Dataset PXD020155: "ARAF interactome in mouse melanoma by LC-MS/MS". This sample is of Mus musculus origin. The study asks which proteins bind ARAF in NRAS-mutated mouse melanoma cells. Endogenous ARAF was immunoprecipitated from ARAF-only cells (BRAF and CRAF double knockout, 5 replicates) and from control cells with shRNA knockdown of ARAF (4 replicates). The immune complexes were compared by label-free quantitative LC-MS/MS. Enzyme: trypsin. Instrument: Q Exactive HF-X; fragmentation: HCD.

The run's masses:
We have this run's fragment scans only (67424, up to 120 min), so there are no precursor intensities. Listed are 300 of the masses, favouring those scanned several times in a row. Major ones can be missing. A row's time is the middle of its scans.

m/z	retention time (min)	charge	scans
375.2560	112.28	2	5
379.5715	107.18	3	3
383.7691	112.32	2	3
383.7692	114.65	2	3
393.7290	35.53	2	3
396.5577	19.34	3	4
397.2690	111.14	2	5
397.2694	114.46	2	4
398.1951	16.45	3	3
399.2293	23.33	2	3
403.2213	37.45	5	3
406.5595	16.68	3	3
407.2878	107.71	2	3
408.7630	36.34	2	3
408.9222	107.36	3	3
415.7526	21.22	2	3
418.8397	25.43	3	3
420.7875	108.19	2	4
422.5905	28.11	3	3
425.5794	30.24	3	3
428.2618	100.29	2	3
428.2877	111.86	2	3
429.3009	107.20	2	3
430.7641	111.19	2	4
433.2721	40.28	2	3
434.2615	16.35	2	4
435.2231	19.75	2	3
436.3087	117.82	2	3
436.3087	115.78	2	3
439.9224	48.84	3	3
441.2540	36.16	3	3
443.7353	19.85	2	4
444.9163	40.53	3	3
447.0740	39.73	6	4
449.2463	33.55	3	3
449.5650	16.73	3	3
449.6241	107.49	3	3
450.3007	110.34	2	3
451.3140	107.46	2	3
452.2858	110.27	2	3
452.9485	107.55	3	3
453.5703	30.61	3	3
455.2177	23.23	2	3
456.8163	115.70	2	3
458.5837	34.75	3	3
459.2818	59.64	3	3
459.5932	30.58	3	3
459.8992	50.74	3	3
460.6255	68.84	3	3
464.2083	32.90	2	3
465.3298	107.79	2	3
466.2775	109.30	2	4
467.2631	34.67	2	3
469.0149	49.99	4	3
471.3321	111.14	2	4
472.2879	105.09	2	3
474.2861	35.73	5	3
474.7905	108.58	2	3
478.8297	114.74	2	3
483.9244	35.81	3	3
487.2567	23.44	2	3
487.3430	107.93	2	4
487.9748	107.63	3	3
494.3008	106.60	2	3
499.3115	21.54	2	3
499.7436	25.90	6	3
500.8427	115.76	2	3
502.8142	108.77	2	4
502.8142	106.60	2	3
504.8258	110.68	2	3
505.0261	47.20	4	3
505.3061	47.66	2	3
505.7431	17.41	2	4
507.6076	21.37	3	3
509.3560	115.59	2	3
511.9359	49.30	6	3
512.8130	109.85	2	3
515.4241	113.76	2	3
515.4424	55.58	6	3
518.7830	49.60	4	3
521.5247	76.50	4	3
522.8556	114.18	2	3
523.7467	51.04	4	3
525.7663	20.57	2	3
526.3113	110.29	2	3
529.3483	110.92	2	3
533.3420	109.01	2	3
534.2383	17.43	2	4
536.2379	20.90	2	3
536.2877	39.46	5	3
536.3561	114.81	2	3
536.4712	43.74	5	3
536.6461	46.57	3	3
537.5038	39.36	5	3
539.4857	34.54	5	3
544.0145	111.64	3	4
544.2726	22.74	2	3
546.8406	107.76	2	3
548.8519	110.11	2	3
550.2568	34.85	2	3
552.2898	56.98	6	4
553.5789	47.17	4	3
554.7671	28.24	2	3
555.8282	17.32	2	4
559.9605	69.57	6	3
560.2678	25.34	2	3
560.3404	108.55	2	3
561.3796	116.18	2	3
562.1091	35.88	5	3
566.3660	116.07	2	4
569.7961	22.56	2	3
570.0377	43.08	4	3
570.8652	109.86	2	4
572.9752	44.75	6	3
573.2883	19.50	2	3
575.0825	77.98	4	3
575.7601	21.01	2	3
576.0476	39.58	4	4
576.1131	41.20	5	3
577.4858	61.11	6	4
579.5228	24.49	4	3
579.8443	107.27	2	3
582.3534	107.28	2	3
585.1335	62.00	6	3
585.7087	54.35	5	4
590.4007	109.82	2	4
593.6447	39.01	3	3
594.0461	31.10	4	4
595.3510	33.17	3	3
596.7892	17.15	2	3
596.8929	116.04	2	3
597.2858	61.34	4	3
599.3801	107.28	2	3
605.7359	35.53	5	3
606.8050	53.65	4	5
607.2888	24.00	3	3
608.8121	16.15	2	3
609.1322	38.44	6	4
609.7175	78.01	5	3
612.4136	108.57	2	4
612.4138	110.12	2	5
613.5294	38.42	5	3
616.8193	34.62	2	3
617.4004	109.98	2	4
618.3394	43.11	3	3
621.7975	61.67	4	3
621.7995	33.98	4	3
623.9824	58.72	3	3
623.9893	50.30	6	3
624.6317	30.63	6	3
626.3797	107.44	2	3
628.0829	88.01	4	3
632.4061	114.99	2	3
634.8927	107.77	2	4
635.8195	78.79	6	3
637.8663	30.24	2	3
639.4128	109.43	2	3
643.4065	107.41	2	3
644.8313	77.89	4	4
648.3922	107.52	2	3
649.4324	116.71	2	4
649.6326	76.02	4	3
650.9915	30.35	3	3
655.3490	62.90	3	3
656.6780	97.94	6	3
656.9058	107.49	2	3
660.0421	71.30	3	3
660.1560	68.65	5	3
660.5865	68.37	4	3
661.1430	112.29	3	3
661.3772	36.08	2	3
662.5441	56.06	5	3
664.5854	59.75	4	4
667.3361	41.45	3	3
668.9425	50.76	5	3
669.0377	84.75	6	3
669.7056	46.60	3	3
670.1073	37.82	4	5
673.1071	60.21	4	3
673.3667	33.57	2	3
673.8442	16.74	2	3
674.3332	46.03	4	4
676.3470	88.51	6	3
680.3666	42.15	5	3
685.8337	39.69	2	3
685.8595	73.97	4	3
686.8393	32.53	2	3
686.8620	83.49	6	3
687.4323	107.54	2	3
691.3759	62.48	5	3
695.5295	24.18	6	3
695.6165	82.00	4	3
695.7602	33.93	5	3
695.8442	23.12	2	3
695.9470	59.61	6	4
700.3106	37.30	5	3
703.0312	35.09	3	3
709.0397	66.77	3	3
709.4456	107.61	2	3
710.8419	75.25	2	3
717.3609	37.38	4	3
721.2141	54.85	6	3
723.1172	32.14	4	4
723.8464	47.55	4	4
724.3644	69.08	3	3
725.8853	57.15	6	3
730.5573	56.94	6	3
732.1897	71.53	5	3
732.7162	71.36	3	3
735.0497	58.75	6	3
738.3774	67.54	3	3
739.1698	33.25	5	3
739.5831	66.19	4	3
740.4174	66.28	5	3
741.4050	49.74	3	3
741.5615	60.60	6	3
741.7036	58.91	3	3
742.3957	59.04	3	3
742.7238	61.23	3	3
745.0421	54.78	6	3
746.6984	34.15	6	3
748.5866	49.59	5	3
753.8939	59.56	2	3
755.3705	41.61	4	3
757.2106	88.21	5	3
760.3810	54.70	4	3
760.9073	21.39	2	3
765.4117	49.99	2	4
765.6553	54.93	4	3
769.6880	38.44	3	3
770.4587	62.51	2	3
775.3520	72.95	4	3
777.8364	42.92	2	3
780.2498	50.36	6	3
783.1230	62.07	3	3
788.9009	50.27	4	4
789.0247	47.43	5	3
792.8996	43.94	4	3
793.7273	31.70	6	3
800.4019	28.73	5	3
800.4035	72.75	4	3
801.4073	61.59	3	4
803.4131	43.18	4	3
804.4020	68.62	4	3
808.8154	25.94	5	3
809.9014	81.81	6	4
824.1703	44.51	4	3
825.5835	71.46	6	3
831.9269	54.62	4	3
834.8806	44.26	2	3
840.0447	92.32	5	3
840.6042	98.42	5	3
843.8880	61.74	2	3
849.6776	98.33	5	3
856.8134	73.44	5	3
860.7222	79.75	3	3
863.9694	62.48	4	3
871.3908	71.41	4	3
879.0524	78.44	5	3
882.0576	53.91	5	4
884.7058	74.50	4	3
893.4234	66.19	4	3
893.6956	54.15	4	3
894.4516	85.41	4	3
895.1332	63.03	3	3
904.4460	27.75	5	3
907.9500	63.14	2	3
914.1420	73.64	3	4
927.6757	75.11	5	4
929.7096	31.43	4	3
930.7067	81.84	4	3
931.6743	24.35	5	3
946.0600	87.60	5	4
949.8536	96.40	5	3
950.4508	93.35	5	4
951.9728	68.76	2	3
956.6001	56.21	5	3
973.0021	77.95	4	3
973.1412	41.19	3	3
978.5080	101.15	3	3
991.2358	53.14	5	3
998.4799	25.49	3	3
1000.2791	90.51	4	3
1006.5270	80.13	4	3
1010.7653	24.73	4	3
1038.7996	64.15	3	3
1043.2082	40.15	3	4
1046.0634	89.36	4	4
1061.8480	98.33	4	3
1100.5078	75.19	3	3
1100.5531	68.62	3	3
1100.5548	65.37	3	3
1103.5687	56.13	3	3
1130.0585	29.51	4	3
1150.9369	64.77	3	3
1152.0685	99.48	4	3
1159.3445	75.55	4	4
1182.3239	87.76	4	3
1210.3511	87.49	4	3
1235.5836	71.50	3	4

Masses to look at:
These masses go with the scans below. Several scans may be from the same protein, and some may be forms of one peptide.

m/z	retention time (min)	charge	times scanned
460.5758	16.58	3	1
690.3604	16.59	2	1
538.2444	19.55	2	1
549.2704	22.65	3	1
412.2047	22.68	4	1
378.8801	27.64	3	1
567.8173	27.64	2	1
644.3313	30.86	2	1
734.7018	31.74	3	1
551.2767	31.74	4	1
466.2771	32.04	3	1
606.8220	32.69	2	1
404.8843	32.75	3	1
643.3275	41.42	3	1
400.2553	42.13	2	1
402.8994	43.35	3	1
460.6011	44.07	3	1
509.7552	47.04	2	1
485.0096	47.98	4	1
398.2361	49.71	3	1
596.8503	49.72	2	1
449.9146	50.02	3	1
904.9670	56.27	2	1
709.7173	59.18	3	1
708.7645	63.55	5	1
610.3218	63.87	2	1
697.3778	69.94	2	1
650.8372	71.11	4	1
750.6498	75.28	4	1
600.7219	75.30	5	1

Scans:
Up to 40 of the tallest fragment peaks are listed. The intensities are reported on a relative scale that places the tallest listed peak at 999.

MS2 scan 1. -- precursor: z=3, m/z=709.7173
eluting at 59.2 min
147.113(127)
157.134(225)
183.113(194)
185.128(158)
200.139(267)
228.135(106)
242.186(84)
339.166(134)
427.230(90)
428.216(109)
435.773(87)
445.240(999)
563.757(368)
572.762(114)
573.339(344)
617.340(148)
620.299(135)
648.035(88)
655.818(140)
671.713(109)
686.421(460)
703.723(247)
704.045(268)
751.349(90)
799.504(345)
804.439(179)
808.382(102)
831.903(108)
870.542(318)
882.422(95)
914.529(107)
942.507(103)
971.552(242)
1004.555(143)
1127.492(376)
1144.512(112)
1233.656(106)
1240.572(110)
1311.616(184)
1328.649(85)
Assignment: QVQFHQGFGDLAILKPSNK
Confidence: fairly confident
Source protein: Unconventional myosin-Ie (Myo1e, E9Q634)
Peak labels: 147.11 -> y_1 | 157.13 -> internal LA-CO | 185.13 -> internal LA | 200.14 -> a_2 | 228.14 -> b_2 | 242.19 -> internal LK | 339.17 -> b_3-NH3 | 427.23 -> y_4-H2O | 428.22 -> y_4-NH3 | 435.77 -> y_8²⁺ | 445.24 -> y_4 | 563.76 -> b_10-H2O²⁺ | 572.76 -> b_10²⁺ | 573.34 -> y_5 | 620.30 -> b_11-H2O²⁺ | 655.82 -> b_12-H2O²⁺ | 686.42 -> y_6 | 704.05 -> parent-NH3³⁺ | 751.35 -> b_6-NH3 | 799.50 -> y_7 | 804.44 -> y_15-NH3²⁺ | 808.38 -> b_7-NH3 | 870.54 -> y_8 | 1127.49 -> b_10-NH3 | 1144.51 -> b_10 | 1240.57 -> b_11-NH3 | 1311.62 -> b_12-NH3 | 1328.65 -> b_12

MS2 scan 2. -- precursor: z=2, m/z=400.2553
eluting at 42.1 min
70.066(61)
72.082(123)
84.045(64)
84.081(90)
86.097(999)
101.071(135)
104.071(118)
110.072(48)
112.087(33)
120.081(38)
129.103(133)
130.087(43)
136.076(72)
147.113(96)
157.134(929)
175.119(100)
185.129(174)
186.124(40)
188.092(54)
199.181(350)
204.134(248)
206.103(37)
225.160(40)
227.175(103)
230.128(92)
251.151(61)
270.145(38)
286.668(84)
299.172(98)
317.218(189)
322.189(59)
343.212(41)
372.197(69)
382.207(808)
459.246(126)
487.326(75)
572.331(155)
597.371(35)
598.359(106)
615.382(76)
Assignment: AIQGILGK
Confidence: confident
Source protein: MKIAA0218 protein (Tatdn2, Q571H2)
Peak labels: 84.05 -> imm(Q-NH3) | 84.08 -> imm(K-NH3) | 86.10 -> imm(L/I) | 101.07 -> imm(Q) | 129.10 -> y_1-H2O | 130.09 -> y_1-NH3 | 147.11 -> y_1 | 157.13 -> a_2 | 185.13 -> b_2 | 186.12 -> y_2-H2O | 199.18 -> internal IL-CO | 204.13 -> y_2 | 227.18 -> internal IL | 299.17 -> internal IQG | 317.22 -> y_3 | 487.33 -> y_5 | 598.36 -> y_6-NH3 | 615.38 -> y_6

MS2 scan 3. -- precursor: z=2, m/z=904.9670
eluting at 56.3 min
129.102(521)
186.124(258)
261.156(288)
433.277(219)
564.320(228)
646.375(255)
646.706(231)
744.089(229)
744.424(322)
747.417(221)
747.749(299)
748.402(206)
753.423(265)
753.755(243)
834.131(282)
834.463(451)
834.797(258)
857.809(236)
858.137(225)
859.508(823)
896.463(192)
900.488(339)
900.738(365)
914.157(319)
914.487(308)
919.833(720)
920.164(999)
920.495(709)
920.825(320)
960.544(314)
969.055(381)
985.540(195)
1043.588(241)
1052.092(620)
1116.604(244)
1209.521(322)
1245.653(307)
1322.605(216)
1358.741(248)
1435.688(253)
Assignment: YVQMREEASDLLLNK
Confidence: fairly confident
Source protein: Unconventional myosin-Ie (Myo1e, E9Q634)
Peak labels: 129.10 -> y_1-H2O | 261.16 -> y_2 | 896.46 -> parent-NH3²⁺ | 1209.52 -> b_10 | 1322.61 -> b_11 | 1435.69 -> b_12

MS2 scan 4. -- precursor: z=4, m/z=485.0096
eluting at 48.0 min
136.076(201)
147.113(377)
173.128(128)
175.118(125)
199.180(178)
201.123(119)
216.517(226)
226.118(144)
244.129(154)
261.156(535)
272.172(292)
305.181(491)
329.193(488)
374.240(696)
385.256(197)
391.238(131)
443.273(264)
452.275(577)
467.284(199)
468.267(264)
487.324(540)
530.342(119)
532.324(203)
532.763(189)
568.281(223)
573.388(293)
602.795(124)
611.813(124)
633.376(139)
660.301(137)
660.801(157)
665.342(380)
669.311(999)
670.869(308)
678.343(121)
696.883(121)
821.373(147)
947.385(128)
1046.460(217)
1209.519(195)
Assignment: KYVQMREEASDLLLNK
Confidence: confident
Source protein: Unconventional myosin-Ie (Myo1e, E9Q634)
Peak labels: 136.08 -> imm(Y) | 147.11 -> y_1 | 244.13 -> y_2-NH3 | 261.16 -> y_2 | 374.24 -> y_3 | 391.24 -> b_3 | 487.32 -> y_4 | 532.76 -> b_8²⁺ | 568.28 -> b_9²⁺ | 602.80 -> b_10-H2O²⁺ | 660.30 -> b_11-H2O²⁺ | 660.80 -> b_11-NH3²⁺ | 669.31 -> b_11²⁺

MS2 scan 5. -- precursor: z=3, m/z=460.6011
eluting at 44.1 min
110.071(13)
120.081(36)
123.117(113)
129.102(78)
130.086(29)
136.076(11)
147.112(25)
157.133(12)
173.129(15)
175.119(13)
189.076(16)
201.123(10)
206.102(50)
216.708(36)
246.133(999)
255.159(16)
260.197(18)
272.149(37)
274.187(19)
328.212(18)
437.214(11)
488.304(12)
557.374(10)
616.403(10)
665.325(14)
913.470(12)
Assignment: [Gln->pyro-Glu]-QGPDKGVVKEVLK
Confidence: fairly confident
Source protein: Unconventional myosin-Ie (Myo1e, E9Q634)
Peak labels: 129.10 -> y_1-H2O | 130.09 -> y_1-NH3 | 147.11 -> y_1 | 260.20 -> y_2 | 488.30 -> y_4 | 616.40 -> y_5 | 665.33 -> b_7

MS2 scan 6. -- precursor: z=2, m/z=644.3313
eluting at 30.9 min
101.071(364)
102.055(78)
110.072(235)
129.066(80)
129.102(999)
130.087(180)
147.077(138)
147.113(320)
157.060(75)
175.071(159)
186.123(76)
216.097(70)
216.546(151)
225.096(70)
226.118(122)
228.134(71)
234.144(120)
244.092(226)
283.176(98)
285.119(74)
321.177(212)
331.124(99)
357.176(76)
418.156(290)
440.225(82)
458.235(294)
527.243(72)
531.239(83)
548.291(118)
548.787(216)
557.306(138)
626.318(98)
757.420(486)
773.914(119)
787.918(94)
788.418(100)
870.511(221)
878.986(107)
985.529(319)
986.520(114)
Assignment: SSQDLLSVHSSK
Confidence: confident
Source protein: MKIAA0218 protein (Tatdn2, Q571H2)
Peak labels: 101.07 -> imm(Q) | 110.07 -> imm(H) | 129.10 -> y_1-H2O | 130.09 -> y_1-NH3 | 147.08 -> a_2 | 147.11 -> y_1 | 157.06 -> b_2-H2O | 175.07 -> b_2 | 216.10 -> internal SQ | 225.10 -> internal HS | 234.14 -> y_2 | 244.09 -> internal QD | 285.12 -> b_3-H2O | 321.18 -> y_3 | 331.12 -> internal SQD | 357.18 -> internal QDL | 418.16 -> b_4 | 440.23 -> y_4-H2O | 458.24 -> y_4 | 531.24 -> b_5 | 548.29 -> y_10-H2O²⁺ | 548.79 -> y_10-NH3²⁺ | 557.31 -> y_5 | 626.32 -> b_6-H2O | 757.42 -> y_7 | 870.51 -> y_8 | 985.53 -> y_9

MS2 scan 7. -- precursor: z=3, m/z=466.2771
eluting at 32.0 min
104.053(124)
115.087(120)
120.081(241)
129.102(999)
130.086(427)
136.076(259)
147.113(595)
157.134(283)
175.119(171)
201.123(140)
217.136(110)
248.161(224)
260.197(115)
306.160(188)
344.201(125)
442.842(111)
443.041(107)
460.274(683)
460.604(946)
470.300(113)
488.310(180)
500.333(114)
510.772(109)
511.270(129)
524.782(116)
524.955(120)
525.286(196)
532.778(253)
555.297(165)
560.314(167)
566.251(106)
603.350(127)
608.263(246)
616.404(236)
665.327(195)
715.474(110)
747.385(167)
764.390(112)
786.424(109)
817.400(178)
Relative to scan 5, the neutral mass is about 17.03 Da heavier. Recurring here: that scan's y_1, y_2, y_4 and y_5.
Assignment: QGPDKGVVKEVLK
Confidence: confident
Source protein: Unconventional myosin-Ie (Myo1e, E9Q634)
Peak labels: 129.10 -> y_1-H2O | 130.09 -> y_1-NH3 | 147.11 -> y_1 | 260.20 -> y_2 | 460.27 -> parent-H2O³⁺ | 460.60 -> parent-NH3³⁺ | 470.30 -> y_4-H2O | 488.31 -> y_4 | 500.33 -> y_9²⁺ | 511.27 -> b_10-NH3²⁺ | 560.31 -> b_11-H2O²⁺ | 616.40 -> y_5 | 665.33 -> b_7-NH3 | 715.47 -> y_6 | 764.39 -> b_8-NH3

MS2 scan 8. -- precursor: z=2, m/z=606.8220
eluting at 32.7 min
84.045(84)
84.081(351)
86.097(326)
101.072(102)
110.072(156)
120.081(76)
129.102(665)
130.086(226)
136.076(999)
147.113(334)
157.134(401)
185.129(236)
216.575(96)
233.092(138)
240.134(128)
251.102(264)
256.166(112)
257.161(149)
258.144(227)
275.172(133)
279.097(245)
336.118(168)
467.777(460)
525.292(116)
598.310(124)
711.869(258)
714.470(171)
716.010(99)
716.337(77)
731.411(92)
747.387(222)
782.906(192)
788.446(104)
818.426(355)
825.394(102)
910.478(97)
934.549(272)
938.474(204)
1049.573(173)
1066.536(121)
Assignment: YDGYARVIQK
Confidence: confident
Source protein: Unconventional myosin-Ie (Myo1e, E9Q634)
Peak labels: 84.05 -> imm(Q-NH3) | 84.08 -> imm(K-NH3) | 86.10 -> imm(L/I) | 101.07 -> imm(Q) | 129.10 -> y_1-H2O | 130.09 -> y_1-NH3 | 136.08 -> imm(Y) | 147.11 -> y_1 | 251.10 -> a_2 | 257.16 -> y_2-H2O | 258.14 -> y_2-NH3 | 275.17 -> y_2 | 279.10 -> b_2 | 336.12 -> b_3 | 467.78 -> y_8²⁺ | 525.29 -> y_9²⁺ | 598.31 -> parent-NH3²⁺ | 714.47 -> y_6 | 825.39 -> b_7 | 910.48 -> a_8 | 934.55 -> y_8 | 938.47 -> b_8 | 1049.57 -> y_9 | 1066.54 -> b_9

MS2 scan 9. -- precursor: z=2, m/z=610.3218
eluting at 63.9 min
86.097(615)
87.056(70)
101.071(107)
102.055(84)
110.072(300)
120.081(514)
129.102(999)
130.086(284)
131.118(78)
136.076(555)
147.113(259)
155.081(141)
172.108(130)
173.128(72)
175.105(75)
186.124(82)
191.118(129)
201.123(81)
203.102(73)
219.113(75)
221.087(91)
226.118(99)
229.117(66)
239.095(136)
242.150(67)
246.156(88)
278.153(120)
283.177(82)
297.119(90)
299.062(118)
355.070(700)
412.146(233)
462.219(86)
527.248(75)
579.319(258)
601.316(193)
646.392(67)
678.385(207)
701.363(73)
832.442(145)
Assignment: QANDLVSTLMK
Confidence: fairly confident
Source protein: Unconventional myosin-Ie (Myo1e, E9Q634)
Peak labels: 86.10 -> imm(L/I) | 87.06 -> imm(N) | 101.07 -> a_1 | 129.10 -> y_1-H2O | 130.09 -> y_1-NH3 | 147.11 -> y_1 | 172.11 -> a_2 | 278.15 -> y_2 | 297.12 -> b_3-NH3 | 412.15 -> b_4-NH3 | 579.32 -> y_5 | 601.32 -> parent-H2O²⁺ | 678.39 -> y_6

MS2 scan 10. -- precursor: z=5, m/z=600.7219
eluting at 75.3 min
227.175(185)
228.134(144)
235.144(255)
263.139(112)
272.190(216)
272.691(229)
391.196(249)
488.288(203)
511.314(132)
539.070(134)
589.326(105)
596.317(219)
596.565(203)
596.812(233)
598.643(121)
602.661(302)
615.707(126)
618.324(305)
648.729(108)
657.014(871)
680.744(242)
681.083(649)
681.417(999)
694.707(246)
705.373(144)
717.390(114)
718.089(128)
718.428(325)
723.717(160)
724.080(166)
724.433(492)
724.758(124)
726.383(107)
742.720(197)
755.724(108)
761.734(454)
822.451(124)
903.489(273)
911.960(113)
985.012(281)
Assignment: YVQLNVGGSLYYTTVRALTRHDTMLK
Confidence: fairly confident
Source protein: BTB/POZ domain-containing adapter for CUL3-mediated RhoA degradation protein 2 (Tnfaip1, O70479)
Peak labels: 235.14 -> a_2 | 263.14 -> b_2 | 391.20 -> b_3 | 602.66 -> y_15³⁺ | 618.32 -> b_5 | 657.01 -> y_16³⁺ | 694.71 -> y_17³⁺ | 717.39 -> b_6 | 723.72 -> y_18³⁺ | 742.72 -> y_19³⁺ | 761.73 -> y_20³⁺ | 903.49 -> y_15²⁺ | 985.01 -> y_16²⁺

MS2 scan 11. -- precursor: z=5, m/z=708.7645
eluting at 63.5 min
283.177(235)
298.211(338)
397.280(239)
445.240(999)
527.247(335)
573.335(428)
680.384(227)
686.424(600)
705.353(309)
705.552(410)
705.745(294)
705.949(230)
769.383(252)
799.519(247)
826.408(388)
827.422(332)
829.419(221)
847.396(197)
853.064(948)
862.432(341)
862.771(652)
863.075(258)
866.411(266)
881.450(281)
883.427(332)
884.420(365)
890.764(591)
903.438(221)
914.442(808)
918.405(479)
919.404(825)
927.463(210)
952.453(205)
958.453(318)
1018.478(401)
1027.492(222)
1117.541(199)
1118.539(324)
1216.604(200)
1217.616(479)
Compared with scan 1, the neutral mass is about 1412.66 Da heavier. The peaks in common include scan 1's y_4, y_5, y_6 and y_7.
Assignment: KENWGPWSAGGSRQVQFHQGFGDLAILKPSNK
Confidence: fairly confident
Source protein: Unconventional myosin-Ie (Myo1e, E9Q634)
Peak labels: 298.21 -> internal LAI | 445.24 -> y_4 | 573.34 -> y_5 | 680.38 -> y_13²⁺ | 686.42 -> y_6 | 705.35 -> parent-NH3⁵⁺ | 705.55 -> parent-NH3⁵⁺ M+1 | 799.52 -> y_7 | 853.06 -> b_23³⁺ | 881.45 -> y_25³⁺ | 890.76 -> b_24³⁺ | 914.44 -> b_25³⁺ | 958.45 -> b_17²⁺ | 1018.48 -> b_18-NH3²⁺

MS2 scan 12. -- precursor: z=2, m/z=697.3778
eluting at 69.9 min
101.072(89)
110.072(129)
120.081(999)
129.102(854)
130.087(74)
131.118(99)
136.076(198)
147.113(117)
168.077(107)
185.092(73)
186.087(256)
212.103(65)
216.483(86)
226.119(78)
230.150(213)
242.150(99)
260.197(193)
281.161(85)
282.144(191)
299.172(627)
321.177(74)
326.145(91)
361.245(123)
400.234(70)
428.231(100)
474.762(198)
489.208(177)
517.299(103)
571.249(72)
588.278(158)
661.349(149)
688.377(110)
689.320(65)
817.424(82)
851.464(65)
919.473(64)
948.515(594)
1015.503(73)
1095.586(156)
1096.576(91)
Assignment: QGLFPNNYVTKI
Confidence: confident
Source protein: Unconventional myosin-Ie (Myo1e, E9Q634)
Peak labels: 101.07 -> a_1 | 120.08 -> imm(F) | 136.08 -> imm(Y) | 168.08 -> b_2-H2O | 186.09 -> b_2 | 212.10 -> internal PN | 230.15 -> internal TK | 260.20 -> y_2 | 281.16 -> b_3-H2O | 282.14 -> b_3-NH3 | 299.17 -> b_3 | 326.15 -> internal PNN | 361.25 -> y_3 | 428.23 -> b_4-H2O | 474.76 -> y_8²⁺ | 489.21 -> internal PNNY | 588.28 -> internal PNNYV | 688.38 -> parent-H2O²⁺ | 851.46 -> y_7 | 948.52 -> y_8 | 1015.50 -> b_9-H2O | 1095.59 -> y_9

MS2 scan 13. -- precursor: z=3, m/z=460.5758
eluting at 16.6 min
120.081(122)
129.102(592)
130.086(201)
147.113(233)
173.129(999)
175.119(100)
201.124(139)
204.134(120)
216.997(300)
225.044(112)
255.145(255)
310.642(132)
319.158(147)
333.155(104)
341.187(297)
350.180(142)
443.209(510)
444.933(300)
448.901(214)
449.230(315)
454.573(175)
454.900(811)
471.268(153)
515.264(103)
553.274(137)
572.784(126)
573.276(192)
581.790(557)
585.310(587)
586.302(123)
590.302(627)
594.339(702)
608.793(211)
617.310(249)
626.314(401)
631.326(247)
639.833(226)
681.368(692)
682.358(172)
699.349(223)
Assignment: TVRNNNSSRFGK
Confidence: confident
Source protein: Unconventional myosin-Ie (Myo1e, E9Q634) (or a close relative)
Peak labels: 120.08 -> imm(F) | 129.10 -> y_1-H2O | 130.09 -> y_1-NH3 | 147.11 -> y_1 | 173.13 -> a_2 | 201.12 -> b_2 | 204.13 -> y_2 | 341.19 -> y_6²⁺ | 350.18 -> b_6²⁺ | 454.57 -> parent-H2O³⁺ | 454.90 -> parent-NH3³⁺ | 471.27 -> b_4 | 515.26 -> b_9²⁺ | 581.79 -> y_10-NH3²⁺ | 585.31 -> b_5 | 590.30 -> y_10²⁺ | 594.34 -> y_5 | 608.79 -> b_11-NH3²⁺ | 617.31 -> b_11²⁺ | 631.33 -> y_11-NH3²⁺ | 639.83 -> y_11²⁺ | 681.37 -> y_6 | 699.35 -> b_6

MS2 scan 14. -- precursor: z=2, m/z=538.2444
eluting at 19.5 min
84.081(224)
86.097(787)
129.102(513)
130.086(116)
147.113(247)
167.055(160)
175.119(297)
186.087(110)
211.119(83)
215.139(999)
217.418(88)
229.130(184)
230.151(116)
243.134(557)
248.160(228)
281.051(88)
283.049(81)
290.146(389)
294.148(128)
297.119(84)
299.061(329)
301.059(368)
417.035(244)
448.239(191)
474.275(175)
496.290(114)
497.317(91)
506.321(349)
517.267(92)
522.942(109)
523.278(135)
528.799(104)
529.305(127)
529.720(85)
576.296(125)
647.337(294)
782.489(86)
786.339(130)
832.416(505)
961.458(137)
Assignment: RYSTYDDR
Confidence: fairly confident
Source protein: BTB/POZ domain-containing adapter for CUL3-mediated RhoA degradation protein 2 (Tnfaip1, O70479)
Peak labels: 175.12 -> y_1 | 290.15 -> y_2 | 529.72 -> parent-NH3²⁺ | 786.34 -> b_6

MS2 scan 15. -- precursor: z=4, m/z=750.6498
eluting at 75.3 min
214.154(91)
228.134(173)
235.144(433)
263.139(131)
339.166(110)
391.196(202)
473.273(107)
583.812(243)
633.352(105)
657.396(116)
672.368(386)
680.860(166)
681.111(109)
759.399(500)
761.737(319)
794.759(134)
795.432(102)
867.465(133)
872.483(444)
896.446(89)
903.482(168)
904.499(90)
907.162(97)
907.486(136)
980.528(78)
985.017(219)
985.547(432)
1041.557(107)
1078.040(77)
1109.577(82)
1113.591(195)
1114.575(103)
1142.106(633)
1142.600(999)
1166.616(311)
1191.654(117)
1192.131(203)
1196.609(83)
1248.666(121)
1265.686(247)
Same neutral mass as scan 10, at another charge and at about the same time. Recurring here: that scan's b_2, b_3, y_15²⁺, y_16²⁺ and y_20³⁺.
Assignment: YVQLNVGGSLYYTTVRALTRHDTMLK
Confidence: fairly confident
Source protein: BTB/POZ domain-containing adapter for CUL3-mediated RhoA degradation protein 2 (Tnfaip1, O70479)
Peak labels: 235.14 -> a_2 | 263.14 -> b_2 | 391.20 -> b_3 | 761.74 -> y_20³⁺ | 794.76 -> y_21³⁺ | 903.48 -> y_15²⁺ | 985.02 -> y_16²⁺ | 1041.56 -> y_17²⁺ | 1113.59 -> y_19²⁺ | 1142.11 -> y_20²⁺ | 1142.60 -> y_20²⁺ M+1 | 1191.65 -> y_21²⁺ | 1248.67 -> y_22²⁺

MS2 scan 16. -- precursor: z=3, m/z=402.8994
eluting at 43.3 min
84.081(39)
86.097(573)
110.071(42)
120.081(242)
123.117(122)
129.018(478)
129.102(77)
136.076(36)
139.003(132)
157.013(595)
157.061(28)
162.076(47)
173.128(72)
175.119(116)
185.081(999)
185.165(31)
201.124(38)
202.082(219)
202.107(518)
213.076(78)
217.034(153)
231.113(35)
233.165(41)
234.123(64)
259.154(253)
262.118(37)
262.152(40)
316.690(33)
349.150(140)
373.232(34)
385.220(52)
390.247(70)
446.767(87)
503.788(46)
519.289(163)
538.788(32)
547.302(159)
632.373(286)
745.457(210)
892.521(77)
Assignment: ISNFLLEKSR
Confidence: confident
Source protein: Unconventional myosin-Ie (Myo1e, E9Q634) (or a close relative)
Peak labels: 84.08 -> imm(K-NH3) | 86.10 -> imm(L/I) | 120.08 -> imm(F) | 173.13 -> a_2 | 175.12 -> y_1 | 201.12 -> b_2 | 262.15 -> y_2 | 316.69 -> y_5²⁺ | 349.15 -> internal SNF | 373.23 -> y_6²⁺ | 390.25 -> y_3 | 446.77 -> y_7²⁺ | 503.79 -> y_8²⁺ | 519.29 -> y_4 | 538.79 -> y_9-NH3²⁺ | 547.30 -> y_9²⁺ | 632.37 -> y_5 | 745.46 -> y_6 | 892.52 -> y_7

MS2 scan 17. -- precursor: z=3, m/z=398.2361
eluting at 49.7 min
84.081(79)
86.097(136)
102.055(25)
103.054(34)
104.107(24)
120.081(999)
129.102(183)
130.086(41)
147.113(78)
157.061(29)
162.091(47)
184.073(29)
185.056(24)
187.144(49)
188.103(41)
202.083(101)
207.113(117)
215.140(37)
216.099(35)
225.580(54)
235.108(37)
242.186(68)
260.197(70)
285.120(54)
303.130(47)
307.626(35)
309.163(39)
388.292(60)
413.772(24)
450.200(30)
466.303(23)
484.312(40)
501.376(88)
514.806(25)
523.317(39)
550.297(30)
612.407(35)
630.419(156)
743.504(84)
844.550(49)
Assignment: FSNTLELKLK
Confidence: confident
Source protein: Unconventional myosin-Ie (Myo1e, E9Q634)
Peak labels: 84.08 -> imm(K-NH3) | 86.10 -> imm(L/I) | 102.06 -> imm(E) | 120.08 -> imm(F) | 129.10 -> y_1-H2O | 130.09 -> y_1-NH3 | 147.11 -> y_1 | 184.07 -> internal SN-H2O | 187.14 -> internal TL-CO | 188.10 -> internal NT-CO | 202.08 -> internal SN | 207.11 -> a_2 | 215.14 -> internal TL | 216.10 -> internal NT | 235.11 -> b_2 | 242.19 -> y_2-H2O | 260.20 -> y_2 | 285.12 -> internal SNT-H2O | 303.13 -> internal SNT | 388.29 -> y_3 | 413.77 -> y_7-H2O²⁺ | 450.20 -> b_4 | 484.31 -> internal LELK | 501.38 -> y_4 | 514.81 -> y_9-NH3²⁺ | 523.32 -> y_9²⁺ | 612.41 -> y_5-H2O | 630.42 -> y_5 | 743.50 -> y_6 | 844.55 -> y_7

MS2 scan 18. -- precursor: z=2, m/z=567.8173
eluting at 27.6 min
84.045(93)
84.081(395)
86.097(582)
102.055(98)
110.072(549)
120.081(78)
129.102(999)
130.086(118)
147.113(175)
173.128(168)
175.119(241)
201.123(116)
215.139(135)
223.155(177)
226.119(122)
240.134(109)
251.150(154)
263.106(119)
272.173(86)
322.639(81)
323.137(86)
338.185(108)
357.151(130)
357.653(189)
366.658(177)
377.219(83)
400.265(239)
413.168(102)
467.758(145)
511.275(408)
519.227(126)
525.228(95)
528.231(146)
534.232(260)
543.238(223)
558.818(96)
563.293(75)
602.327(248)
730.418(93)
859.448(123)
Assignment: ISGFKGGGLGNK
Confidence: fairly confident
Source protein: BTB/POZ domain-containing adapter for CUL3-mediated RhoA degradation protein 2 (Tnfaip1, O70479)
Peak labels: 84.08 -> imm(K-NH3) | 86.10 -> imm(L/I) | 120.08 -> imm(F) | 129.10 -> y_1-H2O | 130.09 -> y_1-NH3 | 147.11 -> y_1 | 173.13 -> a_2 | 201.12 -> b_2 | 240.13 -> b_3-H2O | 467.76 -> y_10²⁺ | 511.28 -> y_11²⁺ | 602.33 -> y_7 | 730.42 -> y_8

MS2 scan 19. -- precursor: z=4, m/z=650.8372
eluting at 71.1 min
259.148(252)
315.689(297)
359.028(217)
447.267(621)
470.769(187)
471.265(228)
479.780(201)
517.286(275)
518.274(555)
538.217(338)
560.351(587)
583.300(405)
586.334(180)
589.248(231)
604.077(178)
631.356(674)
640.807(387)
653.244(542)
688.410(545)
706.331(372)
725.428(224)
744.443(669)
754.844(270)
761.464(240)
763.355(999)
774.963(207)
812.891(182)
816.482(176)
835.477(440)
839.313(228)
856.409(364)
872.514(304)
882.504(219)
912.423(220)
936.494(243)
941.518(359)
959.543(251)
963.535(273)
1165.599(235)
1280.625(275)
Assignment: QGVLHLLQSVNMDSDQFQLGRSK
Confidence: confident
Source protein: Unconventional myosin-Ie (Myo1e, E9Q634)
Peak labels: 259.15 -> b_5-H2O²⁺ | 315.69 -> b_6-H2O²⁺ | 447.27 -> y_4 | 479.78 -> b_9-H2O²⁺ | 517.29 -> b_5-H2O | 518.27 -> b_5-NH3 | 560.35 -> y_5 | 583.30 -> y_10²⁺ | 586.33 -> b_11-H2O²⁺ | 631.36 -> b_6-NH3 | 640.81 -> y_11²⁺ | 688.41 -> y_6 | 706.33 -> y_12²⁺ | 744.44 -> b_7-NH3 | 754.84 -> y_13-NH3²⁺ | 761.46 -> b_7 | 763.36 -> y_13²⁺ | 812.89 -> y_14²⁺ | 835.48 -> y_7 | 856.41 -> y_15²⁺ | 963.54 -> y_8 | 1165.60 -> y_10 | 1280.63 -> y_11

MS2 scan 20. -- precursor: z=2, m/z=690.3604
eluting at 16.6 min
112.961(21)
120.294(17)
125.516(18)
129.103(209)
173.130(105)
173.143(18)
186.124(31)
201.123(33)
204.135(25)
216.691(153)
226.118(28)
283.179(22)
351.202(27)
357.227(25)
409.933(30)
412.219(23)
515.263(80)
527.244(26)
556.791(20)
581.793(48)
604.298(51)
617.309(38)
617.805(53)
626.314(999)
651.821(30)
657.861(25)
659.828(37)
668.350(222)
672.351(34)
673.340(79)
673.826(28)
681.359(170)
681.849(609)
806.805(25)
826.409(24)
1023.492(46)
Same neutral mass as scan 13, in a different charge state and at about the same time. The peaks in common include scan 13's b_2, b_9²⁺, b_11²⁺, y_2 and y_6.
Assignment: TVRNNNSSRFGK
Confidence: confident
Source protein: Unconventional myosin-Ie (Myo1e, E9Q634) (or a close relative)
Peak labels: 129.10 -> y_1-H2O | 173.13 -> a_2 | 186.12 -> y_2-H2O | 201.12 -> b_2 | 204.14 -> y_2 | 351.20 -> y_3 | 357.23 -> b_3 | 515.26 -> b_9²⁺ | 581.79 -> y_10-NH3²⁺ | 617.31 -> b_11²⁺ | 617.81 -> b_11²⁺ M+1 | 681.36 -> y_6 | 681.85 -> parent-NH3²⁺ | 1023.49 -> y_9

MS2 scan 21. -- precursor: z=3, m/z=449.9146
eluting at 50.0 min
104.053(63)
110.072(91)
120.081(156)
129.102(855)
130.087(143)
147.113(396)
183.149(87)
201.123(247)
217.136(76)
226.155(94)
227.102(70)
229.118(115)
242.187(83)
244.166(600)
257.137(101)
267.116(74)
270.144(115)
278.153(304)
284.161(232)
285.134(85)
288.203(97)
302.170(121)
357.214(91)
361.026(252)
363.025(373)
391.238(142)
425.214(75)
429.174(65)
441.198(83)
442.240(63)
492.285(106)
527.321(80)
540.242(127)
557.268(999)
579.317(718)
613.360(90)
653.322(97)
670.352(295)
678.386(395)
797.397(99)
Against scan 9, the neutral mass is about 128.09 Da heavier. Shared peaks include scan 9's y_1, y_2, y_5 and y_6.
Assignment: KQANDLVSTLMK
Confidence: confident
Source protein: Unconventional myosin-Ie (Myo1e, E9Q634)
Peak labels: 104.05 -> imm(M) | 120.08 -> b_2-H2O²⁺ | 129.10 -> y_1-H2O | 130.09 -> y_1-NH3 | 147.11 -> y_1 | 201.12 -> internal DL-CO | 229.12 -> internal DL | 278.15 -> y_2 | 284.16 -> internal STL-H2O | 302.17 -> internal STL | 391.24 -> y_3 | 425.21 -> b_4-NH3 | 429.17 -> internal QAND | 442.24 -> b_4 | 492.29 -> y_4 | 540.24 -> b_5-NH3 | 557.27 -> b_5 | 579.32 -> y_5 | 653.32 -> b_6-NH3 | 670.35 -> b_6 | 678.39 -> y_6

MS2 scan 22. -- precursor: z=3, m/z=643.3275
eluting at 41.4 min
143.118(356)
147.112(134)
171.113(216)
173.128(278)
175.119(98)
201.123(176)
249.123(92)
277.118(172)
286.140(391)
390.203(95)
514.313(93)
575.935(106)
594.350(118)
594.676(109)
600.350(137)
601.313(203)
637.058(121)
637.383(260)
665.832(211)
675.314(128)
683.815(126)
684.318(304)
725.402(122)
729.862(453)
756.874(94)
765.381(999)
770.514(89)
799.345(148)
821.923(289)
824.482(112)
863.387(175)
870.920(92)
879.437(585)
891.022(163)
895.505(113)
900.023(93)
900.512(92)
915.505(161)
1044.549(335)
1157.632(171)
Assignment: GLDIAQEGRFQNSHSLR
Confidence: fairly confident
Source protein: MKIAA0218 protein (Tatdn2, Q571H2)
Peak labels: 143.12 -> a_2 | 171.11 -> b_2 | 173.13 -> internal SL-CO | 175.12 -> y_1 | 201.12 -> internal SL | 286.14 -> b_3 | 601.31 -> y_10²⁺ | 665.83 -> y_11²⁺ | 729.86 -> y_12²⁺ | 756.87 -> y_13-NH3²⁺ | 765.38 -> y_13²⁺ | 821.92 -> y_14²⁺ | 870.92 -> y_15-NH3²⁺ | 879.44 -> y_15²⁺

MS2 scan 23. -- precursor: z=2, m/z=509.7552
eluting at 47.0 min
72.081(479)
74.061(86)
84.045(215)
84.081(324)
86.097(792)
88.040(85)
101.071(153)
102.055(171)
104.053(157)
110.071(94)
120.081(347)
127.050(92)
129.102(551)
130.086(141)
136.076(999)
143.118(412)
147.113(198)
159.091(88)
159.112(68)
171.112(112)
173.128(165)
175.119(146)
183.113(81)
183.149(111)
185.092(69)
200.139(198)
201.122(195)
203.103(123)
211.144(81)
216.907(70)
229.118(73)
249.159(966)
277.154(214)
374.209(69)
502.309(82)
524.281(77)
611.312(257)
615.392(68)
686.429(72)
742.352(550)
Assignment: YIMSYVSR
Confidence: confident
Source protein: Unconventional myosin-Ie (Myo1e, E9Q634)
Peak labels: 72.08 -> imm(V) | 86.10 -> imm(L/I) | 104.05 -> imm(M) | 136.08 -> imm(Y) | 175.12 -> y_1 | 249.16 -> a_2 | 277.15 -> b_2 | 524.28 -> y_4 | 611.31 -> y_5 | 742.35 -> y_6

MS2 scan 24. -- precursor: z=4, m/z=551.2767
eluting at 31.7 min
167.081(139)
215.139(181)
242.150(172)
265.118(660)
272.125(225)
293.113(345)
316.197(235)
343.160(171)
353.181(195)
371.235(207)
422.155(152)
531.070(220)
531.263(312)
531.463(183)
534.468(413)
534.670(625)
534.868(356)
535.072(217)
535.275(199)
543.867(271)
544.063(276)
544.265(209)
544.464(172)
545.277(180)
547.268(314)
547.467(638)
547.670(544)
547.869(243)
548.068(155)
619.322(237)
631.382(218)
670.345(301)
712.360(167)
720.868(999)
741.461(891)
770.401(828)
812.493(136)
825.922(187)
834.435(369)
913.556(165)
Assignment: YEELQVTAGRHGDDLRNTK
Confidence: fairly confident
Source protein: Keratin, type II cytoskeletal 6A (KRT6A, P02538, Homo sapiens) (or a close relative), a common contaminant
Peak labels: 265.12 -> a_2 | 293.11 -> b_2 | 316.20 -> y_5²⁺ | 422.16 -> b_3 | 631.38 -> y_5 | 670.35 -> y_12²⁺ | 712.36 -> y_13-NH3²⁺ | 720.87 -> y_13²⁺ | 770.40 -> y_14²⁺ | 825.92 -> y_15-NH3²⁺ | 834.44 -> y_15²⁺

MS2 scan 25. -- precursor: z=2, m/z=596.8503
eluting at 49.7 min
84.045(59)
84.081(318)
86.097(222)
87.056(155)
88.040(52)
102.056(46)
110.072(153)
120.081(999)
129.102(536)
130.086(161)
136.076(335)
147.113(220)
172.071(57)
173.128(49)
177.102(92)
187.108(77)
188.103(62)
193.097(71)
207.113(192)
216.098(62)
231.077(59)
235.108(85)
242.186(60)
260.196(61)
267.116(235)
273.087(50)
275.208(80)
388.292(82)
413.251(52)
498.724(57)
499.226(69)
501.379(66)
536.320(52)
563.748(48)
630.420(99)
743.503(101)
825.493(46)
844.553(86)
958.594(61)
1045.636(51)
Same neutral mass as scan 17, in a different charge state and at about the same time. Shared peaks include that scan's b_2, y_1, y_2, y_3, y_4, y_5, y_6 and y_7.
Assignment: FSNTLELKLK
Confidence: confident
Source protein: Unconventional myosin-Ie (Myo1e, E9Q634)
Peak labels: 84.05 -> imm(E-H2O) | 84.08 -> imm(K-NH3) | 86.10 -> imm(L/I) | 87.06 -> imm(N) | 102.06 -> imm(E) | 120.08 -> imm(F) | 129.10 -> y_1-H2O | 130.09 -> y_1-NH3 | 147.11 -> y_1 | 188.10 -> internal NT-CO | 207.11 -> a_2 | 216.10 -> internal NT | 235.11 -> b_2 | 242.19 -> y_2-H2O | 260.20 -> y_2 | 388.29 -> y_3 | 501.38 -> y_4 | 630.42 -> y_5 | 743.50 -> y_6 | 844.55 -> y_7 | 958.59 -> y_8 | 1045.64 -> y_9

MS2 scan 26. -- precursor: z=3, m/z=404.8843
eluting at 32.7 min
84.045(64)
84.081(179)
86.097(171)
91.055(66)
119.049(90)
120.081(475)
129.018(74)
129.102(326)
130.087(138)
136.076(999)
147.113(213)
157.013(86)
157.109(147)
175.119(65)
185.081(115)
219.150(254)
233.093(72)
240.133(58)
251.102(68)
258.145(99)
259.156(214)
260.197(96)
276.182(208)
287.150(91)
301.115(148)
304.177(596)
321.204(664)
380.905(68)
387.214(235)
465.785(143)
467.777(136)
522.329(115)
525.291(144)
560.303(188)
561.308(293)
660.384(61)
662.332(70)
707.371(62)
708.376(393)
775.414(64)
Same neutral mass as scan 8, in a different charge state and at about the same time. Shared peaks include that scan's y_1, y_8²⁺ and y_9²⁺.
Assignment: YDGYARVIQK
Confidence: fairly confident
Source protein: Unconventional myosin-Ie (Myo1e, E9Q634)
Peak labels: 84.05 -> imm(Q-NH3) | 84.08 -> imm(K-NH3) | 86.10 -> imm(L/I) | 129.10 -> y_1-H2O | 130.09 -> y_1-NH3 | 136.08 -> imm(Y) | 147.11 -> y_1 | 251.10 -> a_2 | 258.15 -> y_2-NH3 | 467.78 -> y_8²⁺ | 525.29 -> y_9²⁺

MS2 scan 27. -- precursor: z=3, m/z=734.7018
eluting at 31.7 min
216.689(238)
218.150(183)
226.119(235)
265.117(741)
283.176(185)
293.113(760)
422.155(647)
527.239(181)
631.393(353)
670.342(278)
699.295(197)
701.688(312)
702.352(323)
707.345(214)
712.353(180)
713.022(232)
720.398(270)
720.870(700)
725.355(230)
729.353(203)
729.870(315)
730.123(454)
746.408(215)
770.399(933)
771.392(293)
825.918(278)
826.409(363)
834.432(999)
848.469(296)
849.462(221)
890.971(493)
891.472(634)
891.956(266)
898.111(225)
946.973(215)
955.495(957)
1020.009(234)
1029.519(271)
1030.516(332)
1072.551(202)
The same neutral mass as scan 24, in a different charge state and at about the same time. Shared peaks include scan 24's b_2, b_3, y_5, y_12²⁺, y_13²⁺, y_14²⁺ and y_15²⁺.
Assignment: YEELQVTAGRHGDDLRNTK
Confidence: confident
Source protein: Keratin, type II cytoskeletal 6A (KRT6A, P02538, Homo sapiens) (or a close relative), a common contaminant
Peak labels: 265.12 -> a_2 | 293.11 -> b_2 | 422.16 -> b_3 | 631.39 -> y_5 | 670.34 -> y_12²⁺ | 712.35 -> y_13-NH3²⁺ | 720.87 -> y_13²⁺ | 746.41 -> y_6 | 770.40 -> y_14²⁺ | 825.92 -> y_15-NH3²⁺ | 834.43 -> y_15²⁺ | 890.97 -> y_16²⁺ | 891.47 -> y_16²⁺ M+1 | 946.97 -> y_17-NH3²⁺ | 955.50 -> y_17²⁺ | 1020.01 -> y_18²⁺

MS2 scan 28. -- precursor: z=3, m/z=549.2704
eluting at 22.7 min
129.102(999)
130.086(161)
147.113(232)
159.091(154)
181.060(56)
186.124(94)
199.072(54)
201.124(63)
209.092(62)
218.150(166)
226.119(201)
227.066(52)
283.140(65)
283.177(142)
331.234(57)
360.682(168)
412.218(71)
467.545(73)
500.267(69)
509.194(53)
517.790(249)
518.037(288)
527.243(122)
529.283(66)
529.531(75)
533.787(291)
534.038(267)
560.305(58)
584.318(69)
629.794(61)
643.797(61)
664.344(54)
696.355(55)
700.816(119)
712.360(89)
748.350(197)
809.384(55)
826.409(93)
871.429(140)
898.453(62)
Assignment: GAYRYHWQSHNVK
Confidence: confident
Source protein: Unconventional myosin-Ie (Myo1e, E9Q634)
Peak labels: 129.10 -> y_1-H2O | 130.09 -> y_1-NH3 | 147.11 -> y_1 | 159.09 -> imm(W) | 584.32 -> y_5 | 643.80 -> b_10²⁺ | 700.82 -> b_11²⁺ | 712.36 -> y_6 | 748.35 -> b_6 | 898.45 -> y_7

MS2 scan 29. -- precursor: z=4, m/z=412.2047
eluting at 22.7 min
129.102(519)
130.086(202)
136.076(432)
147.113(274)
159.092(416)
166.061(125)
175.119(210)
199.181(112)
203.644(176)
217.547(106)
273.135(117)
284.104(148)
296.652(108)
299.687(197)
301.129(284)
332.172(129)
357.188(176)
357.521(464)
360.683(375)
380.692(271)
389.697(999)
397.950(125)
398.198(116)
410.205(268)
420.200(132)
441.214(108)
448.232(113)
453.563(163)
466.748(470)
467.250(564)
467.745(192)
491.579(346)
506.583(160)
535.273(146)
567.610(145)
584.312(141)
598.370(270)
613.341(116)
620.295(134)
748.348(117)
The same neutral mass as scan 28, at another charge and at about the same time. The peaks in common include that scan's b_6, y_1 and y_5.
Assignment: GAYRYHWQSHNVK
Confidence: fairly confident
Source protein: Unconventional myosin-Ie (Myo1e, E9Q634)
Peak labels: 129.10 -> y_1-H2O | 130.09 -> y_1-NH3 | 136.08 -> imm(Y) | 147.11 -> y_1 | 159.09 -> imm(W) | 397.95 -> y_12⁴⁺ | 398.20 -> y_12⁴⁺ M+1 | 441.21 -> y_7-NH3²⁺ | 448.23 -> b_4 | 506.58 -> y_11³⁺ | 584.31 -> y_5 | 620.30 -> internal YRYH | 748.35 -> b_6

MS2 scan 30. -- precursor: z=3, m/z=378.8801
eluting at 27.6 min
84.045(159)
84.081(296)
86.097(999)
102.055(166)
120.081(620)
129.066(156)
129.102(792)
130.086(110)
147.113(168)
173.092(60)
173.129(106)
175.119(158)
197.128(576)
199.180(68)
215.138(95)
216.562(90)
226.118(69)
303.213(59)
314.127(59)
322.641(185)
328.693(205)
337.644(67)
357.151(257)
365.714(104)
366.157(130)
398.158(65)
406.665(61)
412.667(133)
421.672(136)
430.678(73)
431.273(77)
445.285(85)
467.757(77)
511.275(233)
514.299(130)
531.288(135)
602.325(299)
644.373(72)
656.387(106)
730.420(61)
The same neutral mass as scan 18, in a different charge state and at about the same time. Shared peaks include scan 18's y_1, y_7, y_8, y_10²⁺ and y_11²⁺.
Assignment: ISGFKGGGLGNK
Confidence: fairly confident
Source protein: BTB/POZ domain-containing adapter for CUL3-mediated RhoA degradation protein 2 (Tnfaip1, O70479)
Peak labels: 84.08 -> imm(K-NH3) | 86.10 -> imm(L/I) | 120.08 -> imm(F) | 129.10 -> y_1-H2O | 130.09 -> y_1-NH3 | 147.11 -> y_1 | 173.13 -> a_2 | 365.71 -> y_8²⁺ | 467.76 -> y_10²⁺ | 511.28 -> y_11²⁺ | 602.33 -> y_7 | 730.42 -> y_8

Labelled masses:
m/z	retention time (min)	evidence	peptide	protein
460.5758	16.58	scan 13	TVRNNNSSRFGK	Myo1e (or a close relative)
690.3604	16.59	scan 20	TVRNNNSSRFGK	Myo1e (or a close relative)
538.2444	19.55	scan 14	RYSTYDDR	Tnfaip1
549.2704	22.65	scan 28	GAYRYHWQSHNVK	Myo1e
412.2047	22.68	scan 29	GAYRYHWQSHNVK	Myo1e
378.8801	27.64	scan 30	ISGFKGGGLGNK	Tnfaip1
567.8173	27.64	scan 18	ISGFKGGGLGNK	Tnfaip1
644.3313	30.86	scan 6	SSQDLLSVHSSK	Tatdn2
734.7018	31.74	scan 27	YEELQVTAGRHGDDLRNTK	KRT6A of Homo sapiens (or a close relative), a contaminant
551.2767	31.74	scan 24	YEELQVTAGRHGDDLRNTK	KRT6A of Homo sapiens (or a close relative), a contaminant
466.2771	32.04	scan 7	QGPDKGVVKEVLK	Myo1e
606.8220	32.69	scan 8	YDGYARVIQK	Myo1e
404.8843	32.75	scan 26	YDGYARVIQK	Myo1e
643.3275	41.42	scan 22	GLDIAQEGRFQNSHSLR	Tatdn2
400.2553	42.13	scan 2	AIQGILGK	Tatdn2
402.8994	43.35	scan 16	ISNFLLEKSR	Myo1e (or a close relative)
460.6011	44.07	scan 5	[Gln->pyro-Glu]-QGPDKGVVKEVLK	Myo1e
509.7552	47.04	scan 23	YIMSYVSR	Myo1e
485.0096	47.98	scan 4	KYVQMREEASDLLLNK	Myo1e
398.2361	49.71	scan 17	FSNTLELKLK	Myo1e
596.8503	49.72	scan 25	FSNTLELKLK	Myo1e
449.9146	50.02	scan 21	KQANDLVSTLMK	Myo1e
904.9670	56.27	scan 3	YVQMREEASDLLLNK	Myo1e
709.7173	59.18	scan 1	QVQFHQGFGDLAILKPSNK	Myo1e
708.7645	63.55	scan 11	KENWGPWSAGGSRQVQFHQGFGDLAILKPSNK	Myo1e
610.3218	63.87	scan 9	QANDLVSTLMK	Myo1e
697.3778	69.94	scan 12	QGLFPNNYVTKI	Myo1e
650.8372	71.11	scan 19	QGVLHLLQSVNMDSDQFQLGRSK	Myo1e
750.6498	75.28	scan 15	YVQLNVGGSLYYTTVRALTRHDTMLK	Tnfaip1
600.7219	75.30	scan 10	YVQLNVGGSLYYTTVRALTRHDTMLK	Tnfaip1

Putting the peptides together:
- Scans 1, 3, 4, 5, 7, 8, 9, 11, 12, 13, 16, 17, 19, 20, 21, 23, 25, 26, 28 and 29: 15 peptides of Unconventional myosin-Ie (Myo1e, E9Q634). These scans cover residues 5-17, 124-131, 161-172, 189-198, 567-578, 653-675, 695-704, 714-729, 801-813, 873-914 and 1096-1107 of its 1107 residues. 2 of the peptides could also come from a close relative.
- Scans 2, 6 and 22: 3 peptides of MKIAA0218 protein (Tatdn2, Q571H2). These scans cover residues 200-207, 450-461 and 468-484 of its 796 residues.
- Scans 10, 14, 15, 18 and 30: 3 peptides of BTB/POZ domain-containing adapter for CUL3-mediated RhoA degradation protein 2 (Tnfaip1, O70479). These scans cover residues 17-54 and 299-306 of its 316 residues.